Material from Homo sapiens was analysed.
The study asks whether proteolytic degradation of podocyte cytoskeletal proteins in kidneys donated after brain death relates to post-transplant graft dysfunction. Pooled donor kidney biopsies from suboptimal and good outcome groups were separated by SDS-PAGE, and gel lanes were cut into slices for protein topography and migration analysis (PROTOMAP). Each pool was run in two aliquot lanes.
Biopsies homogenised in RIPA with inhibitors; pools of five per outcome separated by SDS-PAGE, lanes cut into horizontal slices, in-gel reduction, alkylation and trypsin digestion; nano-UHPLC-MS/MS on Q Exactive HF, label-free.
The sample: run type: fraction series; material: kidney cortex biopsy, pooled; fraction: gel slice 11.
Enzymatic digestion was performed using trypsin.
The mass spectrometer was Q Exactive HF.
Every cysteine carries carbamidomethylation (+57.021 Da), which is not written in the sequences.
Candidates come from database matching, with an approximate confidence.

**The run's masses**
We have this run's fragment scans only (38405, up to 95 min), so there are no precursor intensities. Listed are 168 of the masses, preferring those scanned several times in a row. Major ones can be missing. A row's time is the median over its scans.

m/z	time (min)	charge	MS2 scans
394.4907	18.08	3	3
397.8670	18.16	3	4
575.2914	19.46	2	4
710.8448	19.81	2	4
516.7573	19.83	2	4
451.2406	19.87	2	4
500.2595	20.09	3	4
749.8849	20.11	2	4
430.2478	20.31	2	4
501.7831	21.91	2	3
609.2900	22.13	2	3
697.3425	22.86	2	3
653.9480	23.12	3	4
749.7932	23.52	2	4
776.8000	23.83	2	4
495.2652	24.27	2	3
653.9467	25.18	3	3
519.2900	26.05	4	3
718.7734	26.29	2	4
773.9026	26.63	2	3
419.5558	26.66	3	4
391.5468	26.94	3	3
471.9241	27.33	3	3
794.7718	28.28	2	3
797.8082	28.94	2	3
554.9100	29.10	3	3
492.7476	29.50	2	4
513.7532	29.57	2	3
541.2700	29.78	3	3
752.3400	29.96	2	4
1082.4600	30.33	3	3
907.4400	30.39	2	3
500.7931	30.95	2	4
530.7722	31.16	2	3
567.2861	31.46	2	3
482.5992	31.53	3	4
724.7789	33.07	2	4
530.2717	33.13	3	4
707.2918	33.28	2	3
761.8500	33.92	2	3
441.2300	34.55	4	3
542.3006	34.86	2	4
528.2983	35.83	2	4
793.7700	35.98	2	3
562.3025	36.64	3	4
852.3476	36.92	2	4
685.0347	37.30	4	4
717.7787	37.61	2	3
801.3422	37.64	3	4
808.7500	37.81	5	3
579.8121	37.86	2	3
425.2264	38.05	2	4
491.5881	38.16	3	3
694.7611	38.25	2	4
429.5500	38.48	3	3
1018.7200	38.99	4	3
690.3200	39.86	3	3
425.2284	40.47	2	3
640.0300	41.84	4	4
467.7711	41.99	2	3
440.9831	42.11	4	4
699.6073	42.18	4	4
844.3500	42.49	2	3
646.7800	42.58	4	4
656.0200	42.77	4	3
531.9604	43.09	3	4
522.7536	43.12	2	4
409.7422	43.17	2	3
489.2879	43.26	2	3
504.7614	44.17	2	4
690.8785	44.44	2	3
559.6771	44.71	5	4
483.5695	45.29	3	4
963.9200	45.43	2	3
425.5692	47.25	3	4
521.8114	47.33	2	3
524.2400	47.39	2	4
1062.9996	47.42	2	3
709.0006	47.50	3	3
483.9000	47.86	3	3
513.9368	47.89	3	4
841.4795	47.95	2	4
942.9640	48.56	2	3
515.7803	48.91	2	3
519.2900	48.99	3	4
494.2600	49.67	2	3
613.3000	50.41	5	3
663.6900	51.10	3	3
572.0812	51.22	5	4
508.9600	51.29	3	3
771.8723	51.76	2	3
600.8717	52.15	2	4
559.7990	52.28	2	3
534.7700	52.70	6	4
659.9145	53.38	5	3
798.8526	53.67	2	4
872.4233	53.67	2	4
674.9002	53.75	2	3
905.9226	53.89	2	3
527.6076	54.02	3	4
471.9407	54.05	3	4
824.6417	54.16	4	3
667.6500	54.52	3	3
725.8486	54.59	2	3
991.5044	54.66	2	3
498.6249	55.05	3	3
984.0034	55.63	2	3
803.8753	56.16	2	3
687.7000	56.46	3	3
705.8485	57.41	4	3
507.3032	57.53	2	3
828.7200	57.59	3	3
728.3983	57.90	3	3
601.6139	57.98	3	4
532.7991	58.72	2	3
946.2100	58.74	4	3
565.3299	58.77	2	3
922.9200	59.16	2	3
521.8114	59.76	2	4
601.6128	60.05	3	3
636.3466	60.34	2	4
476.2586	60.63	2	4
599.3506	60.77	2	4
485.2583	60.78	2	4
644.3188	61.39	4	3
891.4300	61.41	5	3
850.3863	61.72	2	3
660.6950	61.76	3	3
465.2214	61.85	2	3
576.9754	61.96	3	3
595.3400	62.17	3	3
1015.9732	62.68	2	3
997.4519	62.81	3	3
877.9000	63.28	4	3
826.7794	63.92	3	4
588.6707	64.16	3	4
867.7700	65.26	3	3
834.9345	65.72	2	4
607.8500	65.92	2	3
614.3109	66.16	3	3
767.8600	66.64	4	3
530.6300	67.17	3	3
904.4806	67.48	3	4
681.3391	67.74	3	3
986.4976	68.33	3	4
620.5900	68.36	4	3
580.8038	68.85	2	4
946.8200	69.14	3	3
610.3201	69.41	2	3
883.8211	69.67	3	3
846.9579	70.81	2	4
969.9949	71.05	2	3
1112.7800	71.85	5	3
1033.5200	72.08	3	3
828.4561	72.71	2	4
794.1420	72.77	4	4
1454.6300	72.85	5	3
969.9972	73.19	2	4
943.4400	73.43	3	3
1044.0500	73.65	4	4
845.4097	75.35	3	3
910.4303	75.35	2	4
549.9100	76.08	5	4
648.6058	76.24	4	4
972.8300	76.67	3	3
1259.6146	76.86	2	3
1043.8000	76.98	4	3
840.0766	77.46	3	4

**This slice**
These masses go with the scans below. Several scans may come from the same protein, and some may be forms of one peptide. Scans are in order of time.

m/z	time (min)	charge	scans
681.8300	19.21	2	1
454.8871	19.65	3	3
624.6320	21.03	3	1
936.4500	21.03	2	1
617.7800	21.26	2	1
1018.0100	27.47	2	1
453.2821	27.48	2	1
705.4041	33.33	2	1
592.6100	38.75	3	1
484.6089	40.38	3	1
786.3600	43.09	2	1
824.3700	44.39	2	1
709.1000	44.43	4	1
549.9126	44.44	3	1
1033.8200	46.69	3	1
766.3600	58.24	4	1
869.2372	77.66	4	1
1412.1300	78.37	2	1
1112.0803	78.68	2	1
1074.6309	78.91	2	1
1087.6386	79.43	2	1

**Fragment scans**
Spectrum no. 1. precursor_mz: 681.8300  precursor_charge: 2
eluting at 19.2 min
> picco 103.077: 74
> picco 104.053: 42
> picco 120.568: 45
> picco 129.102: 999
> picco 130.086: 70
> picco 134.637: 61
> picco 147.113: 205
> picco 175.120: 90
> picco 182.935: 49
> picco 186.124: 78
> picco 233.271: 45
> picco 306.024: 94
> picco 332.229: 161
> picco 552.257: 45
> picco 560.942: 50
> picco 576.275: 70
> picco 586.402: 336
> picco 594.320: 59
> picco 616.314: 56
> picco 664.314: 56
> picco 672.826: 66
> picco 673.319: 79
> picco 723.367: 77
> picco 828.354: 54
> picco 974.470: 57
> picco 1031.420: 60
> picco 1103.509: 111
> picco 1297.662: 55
ID: MKENHEFDGKK
Chance of being right: 0.99
Ion assignments:
129.102 y1-18
147.113 y1
332.229 y3
1103.509 y9
673.319 precursor-17^2+
723.367 y6
130.086 y1-17
672.826 precursor-18^2+
1031.420 b8
594.320 y5
974.470 y8
616.314 y10^2+
552.257 y9^2+
104.053 immonium M

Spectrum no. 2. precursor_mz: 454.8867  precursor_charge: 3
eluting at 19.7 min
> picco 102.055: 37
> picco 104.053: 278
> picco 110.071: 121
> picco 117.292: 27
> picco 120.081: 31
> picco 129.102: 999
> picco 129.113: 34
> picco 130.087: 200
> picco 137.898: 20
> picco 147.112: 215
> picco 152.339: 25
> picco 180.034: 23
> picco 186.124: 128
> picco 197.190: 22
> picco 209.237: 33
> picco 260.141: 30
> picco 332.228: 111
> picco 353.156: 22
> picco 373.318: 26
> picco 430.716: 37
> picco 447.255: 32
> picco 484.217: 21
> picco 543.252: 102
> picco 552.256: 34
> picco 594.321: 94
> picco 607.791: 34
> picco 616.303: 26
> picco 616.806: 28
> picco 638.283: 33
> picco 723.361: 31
The same neutral mass as scan 1, in a different charge state and at about the same time. Recurring here: that scan's y1, y3, y5, y6, y9^2+ and y10^2+.
ID: MKENHEFDGKK
Chance of being right: 0.99
Ion assignments:
129.102 y1-18
104.053 immonium M
147.112 y1
130.087 y1-17
186.124 internal GK
110.071 immonium H
332.228 y3
543.252 y9-18^2+
594.321 y5
430.716 y7^2+
102.055 immonium E
607.791 y10-17^2+
552.256 y9^2+
447.255 y4
723.361 y6
120.081 immonium F
260.141 b2
616.806 y10^2+ M+1
616.303 y10^2+

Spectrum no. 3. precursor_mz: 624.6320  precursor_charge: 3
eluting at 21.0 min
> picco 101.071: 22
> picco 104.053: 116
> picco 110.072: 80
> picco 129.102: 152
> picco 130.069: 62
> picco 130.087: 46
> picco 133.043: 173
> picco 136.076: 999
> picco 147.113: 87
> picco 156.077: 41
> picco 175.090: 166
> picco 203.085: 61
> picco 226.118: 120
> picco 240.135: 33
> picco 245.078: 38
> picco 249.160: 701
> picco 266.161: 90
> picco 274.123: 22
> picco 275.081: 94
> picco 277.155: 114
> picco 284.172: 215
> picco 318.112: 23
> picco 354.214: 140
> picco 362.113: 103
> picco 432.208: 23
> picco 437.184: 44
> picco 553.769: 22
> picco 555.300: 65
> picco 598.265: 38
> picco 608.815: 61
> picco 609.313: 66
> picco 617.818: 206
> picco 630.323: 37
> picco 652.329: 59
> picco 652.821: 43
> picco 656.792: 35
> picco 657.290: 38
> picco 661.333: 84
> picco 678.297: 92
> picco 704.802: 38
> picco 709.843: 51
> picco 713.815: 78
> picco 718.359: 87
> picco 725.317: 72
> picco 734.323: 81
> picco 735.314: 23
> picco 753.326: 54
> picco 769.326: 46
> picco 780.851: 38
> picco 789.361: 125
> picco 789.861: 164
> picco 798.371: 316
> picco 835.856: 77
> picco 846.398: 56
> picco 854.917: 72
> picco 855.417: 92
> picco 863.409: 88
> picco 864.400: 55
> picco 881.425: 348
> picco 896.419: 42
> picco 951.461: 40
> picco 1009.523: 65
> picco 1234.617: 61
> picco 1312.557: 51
ID: YLCNSPQKPNDRDHK
Chance of being right: 0.99
Ion assignments:
136.076 immonium Y
249.160 a2
881.425 y7
798.371 y13^2+
284.172 y2
617.818 y10^2+
133.043 immonium C(cam)
789.861 y13-17^2+
129.102 y1-18
354.214 internal PQK
789.361 y13-18^2+
226.118 internal PQ
277.155 b2
362.113 internal CNS
275.081 internal CN
855.417 y14^2+ M+1
266.161 y2-18
863.409 y7-18
718.359 y12^2+
147.113 y1
661.333 y11^2+
110.072 immonium H
854.917 y14^2+
609.313 y10-17^2+
1009.523 y8
555.300 y4
1234.617 y10
608.815 y10-18^2+
652.329 y11-18^2+
846.398 y14-17^2+
864.400 y7-17
709.843 y12-17^2+
130.087 y1-17
437.184 b3
652.821 y11-17^2+
432.208 y7-18^2+
735.314 b6
101.071 immonium Q
274.123 internal LC

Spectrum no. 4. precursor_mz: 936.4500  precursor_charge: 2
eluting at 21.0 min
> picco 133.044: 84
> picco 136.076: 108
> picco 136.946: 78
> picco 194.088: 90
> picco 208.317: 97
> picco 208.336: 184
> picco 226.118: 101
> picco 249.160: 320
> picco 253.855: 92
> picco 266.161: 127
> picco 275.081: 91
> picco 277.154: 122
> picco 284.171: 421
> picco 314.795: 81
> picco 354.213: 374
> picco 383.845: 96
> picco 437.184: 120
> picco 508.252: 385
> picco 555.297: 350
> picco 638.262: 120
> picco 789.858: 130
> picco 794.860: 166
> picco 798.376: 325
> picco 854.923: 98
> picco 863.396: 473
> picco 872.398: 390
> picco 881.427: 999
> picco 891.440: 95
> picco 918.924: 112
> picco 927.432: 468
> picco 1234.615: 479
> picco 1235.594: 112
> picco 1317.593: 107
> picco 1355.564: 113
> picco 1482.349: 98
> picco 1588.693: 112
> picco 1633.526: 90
The same neutral mass as scan 3, at another charge and at about the same time. The peaks in common include scan 3's b2, b3, y2, y4, y7, y10, y13^2+ and y14^2+.
ID: YLCNSPQKPNDRDHK
Chance of being right: 0.90
Ion assignments:
881.427 y7
1234.615 y10
863.396 b14^2+
927.432 precursor-18^2+
284.171 y2
354.213 internal PQK
555.297 y4
798.376 y13^2+
249.160 a2
794.860 b13^2+
789.858 y13-17^2+
266.161 y2-18
277.154 b2
437.184 b3
638.262 b5
1588.693 b13
136.076 immonium Y
1317.593 b11
226.118 internal PQ
854.923 y14^2+
275.081 internal CN
133.044 immonium C(cam)

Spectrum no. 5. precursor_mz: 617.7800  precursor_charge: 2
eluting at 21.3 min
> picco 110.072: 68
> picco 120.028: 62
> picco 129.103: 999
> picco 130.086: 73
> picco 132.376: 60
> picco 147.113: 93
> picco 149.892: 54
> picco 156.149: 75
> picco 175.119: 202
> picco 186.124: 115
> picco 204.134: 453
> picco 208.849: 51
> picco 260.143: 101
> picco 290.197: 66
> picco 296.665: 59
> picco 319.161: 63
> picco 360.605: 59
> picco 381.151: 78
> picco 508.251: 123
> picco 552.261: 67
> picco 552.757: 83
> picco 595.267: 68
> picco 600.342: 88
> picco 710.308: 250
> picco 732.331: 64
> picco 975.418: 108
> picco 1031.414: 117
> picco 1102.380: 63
Against scan 2, the neutral mass is about 128.09 Da lighter. Shared peaks include scan 2's b2 and y1. Moved by the same mass, divided by the ion's charge: that scan's y3 to 204.134 (y2 here), y4 to 319.161 (y3 here), y6 to 595.267 (y5 here), y10^2+ to 552.261 (y9^2+ here).
ID: MKENHEFDGK
Chance of being right: 0.99
Ion assignments:
129.103 y1-18
204.134 y2
186.124 y2-18
975.418 y8
260.143 b2
147.113 y1
381.151 internal ENH
130.086 y1-17
595.267 y5
110.072 immonium H
552.261 y9^2+
732.331 y6
319.161 y3

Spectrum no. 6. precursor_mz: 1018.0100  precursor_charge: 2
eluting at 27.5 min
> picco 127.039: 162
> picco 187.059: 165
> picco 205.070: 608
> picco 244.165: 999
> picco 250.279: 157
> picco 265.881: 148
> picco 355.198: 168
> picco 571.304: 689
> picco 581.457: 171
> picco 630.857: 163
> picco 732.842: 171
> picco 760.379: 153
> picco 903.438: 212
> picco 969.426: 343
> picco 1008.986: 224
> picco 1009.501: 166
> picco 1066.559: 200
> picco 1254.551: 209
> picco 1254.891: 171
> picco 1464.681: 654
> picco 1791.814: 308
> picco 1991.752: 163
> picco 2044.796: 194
ID: TQHETTRDPSTPLPTEPK
Chance of being right: 0.90
Ion assignments:
244.165 y2
571.304 y5
1464.681 b13
969.426 b8
1791.814 b16
1008.986 precursor-18^2+
903.438 y16^2+
1254.551 b11
1066.559 y10
732.842 b13^2+
355.198 y3-18

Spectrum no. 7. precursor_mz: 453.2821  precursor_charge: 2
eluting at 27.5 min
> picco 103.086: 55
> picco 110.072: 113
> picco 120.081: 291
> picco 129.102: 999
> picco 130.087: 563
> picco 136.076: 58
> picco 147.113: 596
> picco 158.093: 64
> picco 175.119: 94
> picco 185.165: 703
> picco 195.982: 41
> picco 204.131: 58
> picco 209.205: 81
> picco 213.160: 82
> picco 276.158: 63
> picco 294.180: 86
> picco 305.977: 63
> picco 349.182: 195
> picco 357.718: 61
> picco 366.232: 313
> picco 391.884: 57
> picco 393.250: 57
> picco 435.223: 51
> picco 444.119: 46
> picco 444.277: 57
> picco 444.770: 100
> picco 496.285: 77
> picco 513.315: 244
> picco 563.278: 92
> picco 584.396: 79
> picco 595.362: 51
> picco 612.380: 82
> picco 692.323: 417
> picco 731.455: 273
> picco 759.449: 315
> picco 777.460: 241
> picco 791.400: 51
ID: KLRDVFK
Chance of being right: 0.95
Ion assignments:
129.102 y1-18
147.113 y1
130.087 y1-17
759.449 b6
120.081 immonium F
731.455 a6
513.315 b4
777.460 y6
444.770 precursor-17^2+
294.180 y2
612.380 b5
496.285 b4-17
393.250 y3
444.277 precursor-18^2+
595.362 b5-17

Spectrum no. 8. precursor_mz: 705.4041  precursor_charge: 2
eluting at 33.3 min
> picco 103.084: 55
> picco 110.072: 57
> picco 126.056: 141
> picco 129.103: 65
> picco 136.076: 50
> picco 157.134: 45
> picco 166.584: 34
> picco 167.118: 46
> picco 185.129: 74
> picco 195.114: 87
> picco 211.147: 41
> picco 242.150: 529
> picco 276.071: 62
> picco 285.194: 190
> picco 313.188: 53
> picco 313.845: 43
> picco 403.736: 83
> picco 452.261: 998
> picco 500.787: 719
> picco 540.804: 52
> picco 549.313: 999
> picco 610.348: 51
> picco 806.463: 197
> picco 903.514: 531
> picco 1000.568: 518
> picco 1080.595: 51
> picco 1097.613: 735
ID: LAGAPPPPVHAINR
Chance of being right: 0.99
Ion assignments:
549.313 y10^2+
452.261 y8^2+
1097.613 y10
500.787 y9^2+
903.514 y8
242.150 b3
1000.568 y9
806.463 y7
285.194 a4
195.114 internal PP
403.736 y7^2+
185.129 b2
110.072 immonium H
313.188 b4
540.804 y10-17^2+
1080.595 y10-17
610.348 y5
167.118 b2-18
157.134 a2

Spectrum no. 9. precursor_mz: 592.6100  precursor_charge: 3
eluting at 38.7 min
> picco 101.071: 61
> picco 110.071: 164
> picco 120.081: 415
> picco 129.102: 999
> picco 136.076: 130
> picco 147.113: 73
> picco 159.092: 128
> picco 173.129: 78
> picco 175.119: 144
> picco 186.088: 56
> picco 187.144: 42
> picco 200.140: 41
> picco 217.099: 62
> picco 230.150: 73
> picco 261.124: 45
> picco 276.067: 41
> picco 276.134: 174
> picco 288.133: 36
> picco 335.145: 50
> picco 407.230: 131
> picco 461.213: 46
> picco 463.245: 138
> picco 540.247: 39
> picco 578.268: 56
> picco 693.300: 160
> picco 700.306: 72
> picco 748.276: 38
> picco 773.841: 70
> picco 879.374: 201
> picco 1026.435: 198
ID: TKFSASQFWDDCRK
Chance of being right: 0.99
Ion assignments:
129.102 y1-18
120.081 immonium F
879.374 y6
693.300 y5
463.245 y3
159.092 immonium W
147.113 y1
230.150 b2
700.306 y11^2+
773.841 y12^2+
101.071 immonium Q
578.268 y4

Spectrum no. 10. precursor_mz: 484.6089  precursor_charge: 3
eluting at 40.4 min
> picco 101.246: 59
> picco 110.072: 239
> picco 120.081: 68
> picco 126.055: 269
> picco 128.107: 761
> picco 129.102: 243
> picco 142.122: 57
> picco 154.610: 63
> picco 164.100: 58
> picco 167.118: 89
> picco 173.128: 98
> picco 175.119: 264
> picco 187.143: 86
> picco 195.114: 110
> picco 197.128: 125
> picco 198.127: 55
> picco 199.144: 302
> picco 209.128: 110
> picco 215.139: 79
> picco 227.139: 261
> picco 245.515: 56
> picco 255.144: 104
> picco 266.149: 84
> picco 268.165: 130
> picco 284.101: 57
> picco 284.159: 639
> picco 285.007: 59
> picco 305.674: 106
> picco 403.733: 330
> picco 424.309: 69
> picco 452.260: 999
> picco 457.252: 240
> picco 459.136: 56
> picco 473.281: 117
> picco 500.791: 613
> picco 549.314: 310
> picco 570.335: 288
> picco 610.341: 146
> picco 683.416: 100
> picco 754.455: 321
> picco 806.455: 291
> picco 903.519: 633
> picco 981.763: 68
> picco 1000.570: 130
Against scan 8, this peptide measures about 42.01 Da heavier. Recurring here: that scan's y5, y7, y7^2+, y8, y8^2+, y9 and y9^2+. Moved by the same mass: that scan's b2 to 227.139, b3 to 284.159.
ID: [Acetyl]-LAGAPPPPVHAINR
Chance of being right: 0.85
Ion assignments:
452.260 y8^2+
128.107 a1
284.159 b3
903.519 y8
500.791 y9^2+
403.733 y7^2+
199.144 a2
806.455 y7
175.119 y1
227.139 b2
110.072 immonium H
610.341 y5
1000.570 y9
197.128 internal PV
473.281 y4
209.128 b2-18
195.114 internal PP
305.674 y5^2+
167.118 internal PP-28
266.149 b3-18

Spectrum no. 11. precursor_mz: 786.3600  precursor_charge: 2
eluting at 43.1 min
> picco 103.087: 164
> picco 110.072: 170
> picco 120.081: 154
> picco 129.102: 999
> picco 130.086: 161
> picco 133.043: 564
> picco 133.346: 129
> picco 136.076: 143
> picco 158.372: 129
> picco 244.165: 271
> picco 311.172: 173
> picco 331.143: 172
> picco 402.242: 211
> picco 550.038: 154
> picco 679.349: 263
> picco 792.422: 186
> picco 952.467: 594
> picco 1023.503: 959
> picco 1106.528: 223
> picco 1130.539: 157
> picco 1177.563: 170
ID: LGCAM[Oxidation]ACLNYNIR
Chance of being right: 0.99
Ion assignments:
1023.503 y8
952.467 y7
133.043 immonium C(cam)
679.349 y5
402.242 y3
792.422 y6
331.143 b3
136.076 immonium Y

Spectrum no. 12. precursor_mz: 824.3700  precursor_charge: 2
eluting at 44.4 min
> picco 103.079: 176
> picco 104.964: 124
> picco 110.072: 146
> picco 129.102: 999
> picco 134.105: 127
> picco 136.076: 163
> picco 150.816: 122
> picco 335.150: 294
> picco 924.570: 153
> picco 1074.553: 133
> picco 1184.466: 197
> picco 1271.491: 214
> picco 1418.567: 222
ID: TKFSASQFWDDCR
Chance of being right: 0.90
Ion assignments:
335.150 y2
1418.567 y11
1271.491 y10
1184.466 y9

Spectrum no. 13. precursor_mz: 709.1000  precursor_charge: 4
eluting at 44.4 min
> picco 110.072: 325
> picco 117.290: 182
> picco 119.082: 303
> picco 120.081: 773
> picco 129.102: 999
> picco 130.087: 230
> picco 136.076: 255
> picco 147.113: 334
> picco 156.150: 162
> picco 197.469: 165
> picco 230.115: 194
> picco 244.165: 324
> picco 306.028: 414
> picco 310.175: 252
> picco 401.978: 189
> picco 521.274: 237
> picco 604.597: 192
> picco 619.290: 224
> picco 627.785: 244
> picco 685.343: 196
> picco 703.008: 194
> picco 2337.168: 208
ID: TQHETTRDPSTPLPTEPKFDMLYK isolated at M+1
Chance of being right: 0.90
Ion assignments:
129.102 y1-18
120.081 immonium F
147.113 y1
110.072 immonium H
136.076 immonium Y
310.175 y2
627.785 b11^2+
521.274 y8^2+
130.087 y1-17
619.290 internal PKFDM
2337.168 y20
230.115 b2

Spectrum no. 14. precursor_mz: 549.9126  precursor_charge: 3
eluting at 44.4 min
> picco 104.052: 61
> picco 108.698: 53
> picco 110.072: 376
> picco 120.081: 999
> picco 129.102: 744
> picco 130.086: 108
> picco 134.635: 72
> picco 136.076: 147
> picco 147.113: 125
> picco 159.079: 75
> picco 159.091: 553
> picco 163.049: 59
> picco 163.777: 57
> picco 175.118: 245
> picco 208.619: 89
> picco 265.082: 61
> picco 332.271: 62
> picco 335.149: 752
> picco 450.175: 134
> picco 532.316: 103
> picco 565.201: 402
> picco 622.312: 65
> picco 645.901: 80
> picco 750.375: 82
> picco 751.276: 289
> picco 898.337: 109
Relative to scan 9, the neutral mass is about 128.09 Da lighter. Moved by the same mass: scan 9's y3 to 335.149 (y2 here), y4 to 450.175 (y3 here), y5 to 565.201 (y4 here), y6 to 751.276 (y5 here).
ID: TKFSASQFWDDCR
Chance of being right: 0.99
Ion assignments:
120.081 immonium F
335.149 y2
159.091 immonium W
565.201 y4
751.276 y5
175.118 y1
450.175 y3
750.375 b7
622.312 b6

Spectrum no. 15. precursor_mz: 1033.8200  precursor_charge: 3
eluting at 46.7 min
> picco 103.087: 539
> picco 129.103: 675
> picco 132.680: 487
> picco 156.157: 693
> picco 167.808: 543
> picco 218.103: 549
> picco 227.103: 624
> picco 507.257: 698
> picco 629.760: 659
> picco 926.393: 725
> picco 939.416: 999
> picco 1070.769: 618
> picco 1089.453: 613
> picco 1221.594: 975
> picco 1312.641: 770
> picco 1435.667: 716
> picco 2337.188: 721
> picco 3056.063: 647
ID: GFSSSSKDQIAIPEDTPENTETASVCTKV isolated at M+1
Chance of being right: 0.60
Ion assignments:
939.416 y17^2+
1221.594 b12
1435.667 y13
507.257 y4

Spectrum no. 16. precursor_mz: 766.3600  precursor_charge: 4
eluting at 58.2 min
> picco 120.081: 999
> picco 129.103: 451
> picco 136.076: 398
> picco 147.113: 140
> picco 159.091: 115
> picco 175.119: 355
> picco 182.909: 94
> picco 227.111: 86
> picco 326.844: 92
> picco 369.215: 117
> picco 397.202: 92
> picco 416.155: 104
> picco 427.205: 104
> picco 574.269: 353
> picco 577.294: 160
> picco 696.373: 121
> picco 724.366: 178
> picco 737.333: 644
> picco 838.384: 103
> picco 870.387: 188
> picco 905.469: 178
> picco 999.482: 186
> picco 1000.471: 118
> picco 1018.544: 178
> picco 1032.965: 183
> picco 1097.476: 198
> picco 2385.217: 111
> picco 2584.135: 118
ID: KGDLYFNSGDLLM[Oxidation]VDHENFIYFHDR isolated at M+1
Chance of being right: 0.80
Competing matches: KGDLYFNSGDLLM[Oxidation]VDHEN[Deamidated]FIYFHDR, 0.05
A deamidated peptide is hard to tell from a heavier isotope of the unmodified one.
Ion assignments, assuming the first:
120.081 immonium F
737.333 y5
136.076 immonium Y
175.119 y1
574.269 y4
1097.476 b10
1032.965 b18^2+
724.366 b6
577.294 b5
427.205 y3
397.202 b4-17

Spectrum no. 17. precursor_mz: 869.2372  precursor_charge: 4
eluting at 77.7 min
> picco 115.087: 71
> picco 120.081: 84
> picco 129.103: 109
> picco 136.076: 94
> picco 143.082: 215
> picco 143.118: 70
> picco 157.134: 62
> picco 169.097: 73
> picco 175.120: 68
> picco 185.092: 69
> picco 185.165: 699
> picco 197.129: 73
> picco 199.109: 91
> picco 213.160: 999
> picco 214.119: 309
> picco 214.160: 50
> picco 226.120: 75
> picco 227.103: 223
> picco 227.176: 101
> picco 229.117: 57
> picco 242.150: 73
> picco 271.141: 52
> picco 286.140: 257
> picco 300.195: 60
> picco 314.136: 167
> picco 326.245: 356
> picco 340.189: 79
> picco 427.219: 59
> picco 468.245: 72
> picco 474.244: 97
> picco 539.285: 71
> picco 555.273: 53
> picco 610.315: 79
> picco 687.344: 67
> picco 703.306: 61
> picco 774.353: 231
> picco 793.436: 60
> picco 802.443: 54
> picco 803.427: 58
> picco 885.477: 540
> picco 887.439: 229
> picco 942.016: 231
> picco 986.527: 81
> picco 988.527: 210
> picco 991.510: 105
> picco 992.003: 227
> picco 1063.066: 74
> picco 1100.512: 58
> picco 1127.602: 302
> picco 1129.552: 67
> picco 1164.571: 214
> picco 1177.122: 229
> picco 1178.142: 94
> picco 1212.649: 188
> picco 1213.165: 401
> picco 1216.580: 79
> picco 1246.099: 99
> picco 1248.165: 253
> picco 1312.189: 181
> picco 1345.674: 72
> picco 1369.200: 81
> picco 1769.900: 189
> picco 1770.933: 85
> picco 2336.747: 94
ID: VLLVSPELQAAVEEILPSLKKDDVSIYYVSR
Chance of being right: 0.99
Ion assignments:
213.160 b2
185.165 a2
885.477 y15^2+
326.245 b3
1127.602 y19^2+
1248.165 y22^2+
942.016 y16^2+
1177.122 y20^2+
227.103 internal PE
143.082 internal AA
1212.649 y21^2+
1312.189 y23^2+
314.136 internal SPE
227.176 internal LL
136.076 immonium Y
199.109 internal PE-28
986.527 y8
610.315 internal PELQAA
1216.580 y10
1063.066 y18^2+
242.150 internal LQ
468.245 internal PELQ
539.285 internal IYYV
115.087 internal AA-28
185.092 internal SP
175.120 y1
687.344 y5
793.436 y13^2+
427.219 internal SPEL
229.117 internal VE
271.141 internal QAA

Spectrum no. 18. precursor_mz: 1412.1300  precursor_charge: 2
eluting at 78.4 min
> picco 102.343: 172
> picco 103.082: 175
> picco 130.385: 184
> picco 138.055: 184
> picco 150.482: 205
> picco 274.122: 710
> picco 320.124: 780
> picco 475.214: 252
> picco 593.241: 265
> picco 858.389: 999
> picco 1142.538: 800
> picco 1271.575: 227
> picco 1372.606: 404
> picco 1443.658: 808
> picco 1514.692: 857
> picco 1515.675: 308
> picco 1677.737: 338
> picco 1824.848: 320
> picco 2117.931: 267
ID: FGDICIYEFYAATEGNIGFMNYAR isolated at M+1
Chance of being right: 0.90
Ion assignments:
858.389 y7
1514.692 y14
1443.658 y13
1142.538 y10
320.124 b3
274.122 internal IC
1372.606 y12
1677.737 y15
1824.848 y16
593.241 b5
1271.575 y11

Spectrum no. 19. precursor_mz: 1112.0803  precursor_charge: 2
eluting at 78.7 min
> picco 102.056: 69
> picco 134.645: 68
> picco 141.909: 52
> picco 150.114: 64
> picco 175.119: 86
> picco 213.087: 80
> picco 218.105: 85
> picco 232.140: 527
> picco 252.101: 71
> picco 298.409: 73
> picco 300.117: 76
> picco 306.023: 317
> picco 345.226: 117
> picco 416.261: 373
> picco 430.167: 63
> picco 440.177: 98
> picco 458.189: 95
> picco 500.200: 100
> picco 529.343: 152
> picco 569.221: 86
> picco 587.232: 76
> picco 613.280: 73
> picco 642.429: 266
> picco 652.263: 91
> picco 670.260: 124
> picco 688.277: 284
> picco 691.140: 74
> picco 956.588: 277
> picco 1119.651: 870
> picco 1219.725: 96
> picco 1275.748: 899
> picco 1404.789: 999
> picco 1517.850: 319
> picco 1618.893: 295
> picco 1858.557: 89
ID: STEGTETIEGVYNTVLLAIGR
Chance of being right: 0.99
Ion assignments:
1404.789 y13
1275.748 y12
1119.651 y10
232.140 y2
416.261 y4
1517.850 y14
1618.893 y15
688.277 b7-18
956.588 y9
642.429 y6
529.343 y5
345.226 y3
458.189 b5-18
175.119 y1
300.117 b3-18
587.232 b6-18
102.056 immonium E

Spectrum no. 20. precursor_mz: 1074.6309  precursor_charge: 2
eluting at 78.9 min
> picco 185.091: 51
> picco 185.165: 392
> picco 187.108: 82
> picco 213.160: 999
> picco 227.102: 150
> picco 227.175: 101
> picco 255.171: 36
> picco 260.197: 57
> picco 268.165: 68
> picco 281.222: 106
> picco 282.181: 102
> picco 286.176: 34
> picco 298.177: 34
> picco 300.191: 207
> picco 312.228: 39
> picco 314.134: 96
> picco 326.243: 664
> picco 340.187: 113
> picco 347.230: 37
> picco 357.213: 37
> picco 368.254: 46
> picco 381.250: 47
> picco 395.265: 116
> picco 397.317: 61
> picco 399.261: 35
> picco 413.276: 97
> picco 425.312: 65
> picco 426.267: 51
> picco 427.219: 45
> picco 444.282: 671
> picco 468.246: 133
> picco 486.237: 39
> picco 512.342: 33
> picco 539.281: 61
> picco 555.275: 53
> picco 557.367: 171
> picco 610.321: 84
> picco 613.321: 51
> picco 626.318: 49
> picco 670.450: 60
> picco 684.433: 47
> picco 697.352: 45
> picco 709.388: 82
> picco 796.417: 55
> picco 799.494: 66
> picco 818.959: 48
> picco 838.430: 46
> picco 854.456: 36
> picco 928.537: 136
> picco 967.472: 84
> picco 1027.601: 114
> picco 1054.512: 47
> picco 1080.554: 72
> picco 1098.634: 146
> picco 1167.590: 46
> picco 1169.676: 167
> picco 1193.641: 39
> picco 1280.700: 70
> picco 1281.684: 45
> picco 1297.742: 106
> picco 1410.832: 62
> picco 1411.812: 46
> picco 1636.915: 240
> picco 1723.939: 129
ID: VLLVSPELQAAVEEILPSLK
Chance of being right: 0.99
Ion assignments:
213.160 b2
444.282 y4
326.243 b3
185.165 a2
1636.915 y15
300.191 internal LVS
557.367 y5
1169.676 y11
227.102 internal PE
1098.634 y10
928.537 y8
468.246 internal PELQ
1723.939 y16
1027.601 y9
340.187 internal PEL
1297.742 y12
282.181 internal LVS-18
227.175 internal LL
413.276 internal LLVS
314.134 internal SPE
610.321 internal PELQAA
187.108 internal VS
1280.700 y12-17
799.494 y7
425.312 b4
1410.832 y13
539.281 internal PELQA
397.317 a4
670.450 y6
260.197 y2
426.267 y4-18
185.091 internal SP
818.959 y15^2+
427.219 internal SPEL
347.230 y3
298.177 internal LPS
512.342 b5

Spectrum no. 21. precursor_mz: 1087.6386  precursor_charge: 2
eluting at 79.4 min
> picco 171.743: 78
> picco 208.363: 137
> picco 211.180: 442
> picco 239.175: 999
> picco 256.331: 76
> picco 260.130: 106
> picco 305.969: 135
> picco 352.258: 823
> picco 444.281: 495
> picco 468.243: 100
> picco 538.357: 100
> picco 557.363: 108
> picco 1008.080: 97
ID: [Delta:H(2)C(2)]-VLLVSPELQAAVEEILPSLK
Chance of being right: 0.40
Ion assignments:
239.175 b2
352.258 b3
444.281 y4
211.180 a2
557.363 y5
468.243 internal PELQ
538.357 b5

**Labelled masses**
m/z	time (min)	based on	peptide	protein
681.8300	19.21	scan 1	MKENHEFDGKK	SLC27A2
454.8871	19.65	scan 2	MKENHEFDGKK	SLC27A2
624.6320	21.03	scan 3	YLCNSPQKPNDRDHK	SLC27A2
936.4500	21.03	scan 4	YLCNSPQKPNDRDHK	SLC27A2
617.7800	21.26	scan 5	MKENHEFDGK	SLC27A2
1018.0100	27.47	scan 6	TQHETTRDPSTPLPTEPK	SLC23A1
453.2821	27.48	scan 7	KLRDVFK	SLC27A2
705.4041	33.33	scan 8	LAGAPPPPVHAINR	SLC23A1
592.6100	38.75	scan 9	TKFSASQFWDDCRK	SLC27A2
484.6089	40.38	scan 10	[Acetyl]-LAGAPPPPVHAINR	SLC23A1
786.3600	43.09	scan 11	LGCAM[Oxidation]ACLNYNIR	SLC27A2
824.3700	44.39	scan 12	TKFSASQFWDDCR	SLC27A2
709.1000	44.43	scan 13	TQHETTRDPSTPLPTEPKFDMLYK isolated at M+1	SLC23A1
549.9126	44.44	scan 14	TKFSASQFWDDCR	SLC27A2
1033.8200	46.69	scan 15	GFSSSSKDQIAIPEDTPENTETASVCTKV isolated at M+1 (uncertain)	SLC23A1, if the peptide is right
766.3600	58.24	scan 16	KGDLYFNSGDLLM[Oxidation]VDHENFIYFHDR isolated at M+1 (uncertain)	SLC27A2
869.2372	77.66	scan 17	VLLVSPELQAAVEEILPSLKKDDVSIYYVSR	SLC27A2
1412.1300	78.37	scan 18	FGDICIYEFYAATEGNIGFMNYAR isolated at M+1	SLC27A2
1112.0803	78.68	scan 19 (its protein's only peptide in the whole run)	STEGTETIEGVYNTVLLAIGR	TXNRD3 (rests on one peptide)
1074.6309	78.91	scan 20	VLLVSPELQAAVEEILPSLK	SLC27A2
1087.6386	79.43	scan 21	[Delta:H(2)C(2)]-VLLVSPELQAAVEEILPSLK (only a guess)	SLC27A2, if the peptide is right

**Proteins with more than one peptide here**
- Scans 1, 2, 3, 4, 5, 7, 9, 11, 12, 14, 16, 17, 18 and 20: 11 peptides of Long-chain fatty acid transport protein 2 (SLC27A2, O14975). These scans cover residues 127-139, 154-184, 290-303, 318-332, 353-376, 449-480 and 531-541 of its 620 residues. Scan 21 may belong here too.
- Scans 6, 8, 10 and 13: 3 peptides of Solute carrier family 23 member 1 (SLC23A1, Q9UHI7). These scans cover residues 11-34 and 345-358 of its 598 residues. Scan 15 may belong here too.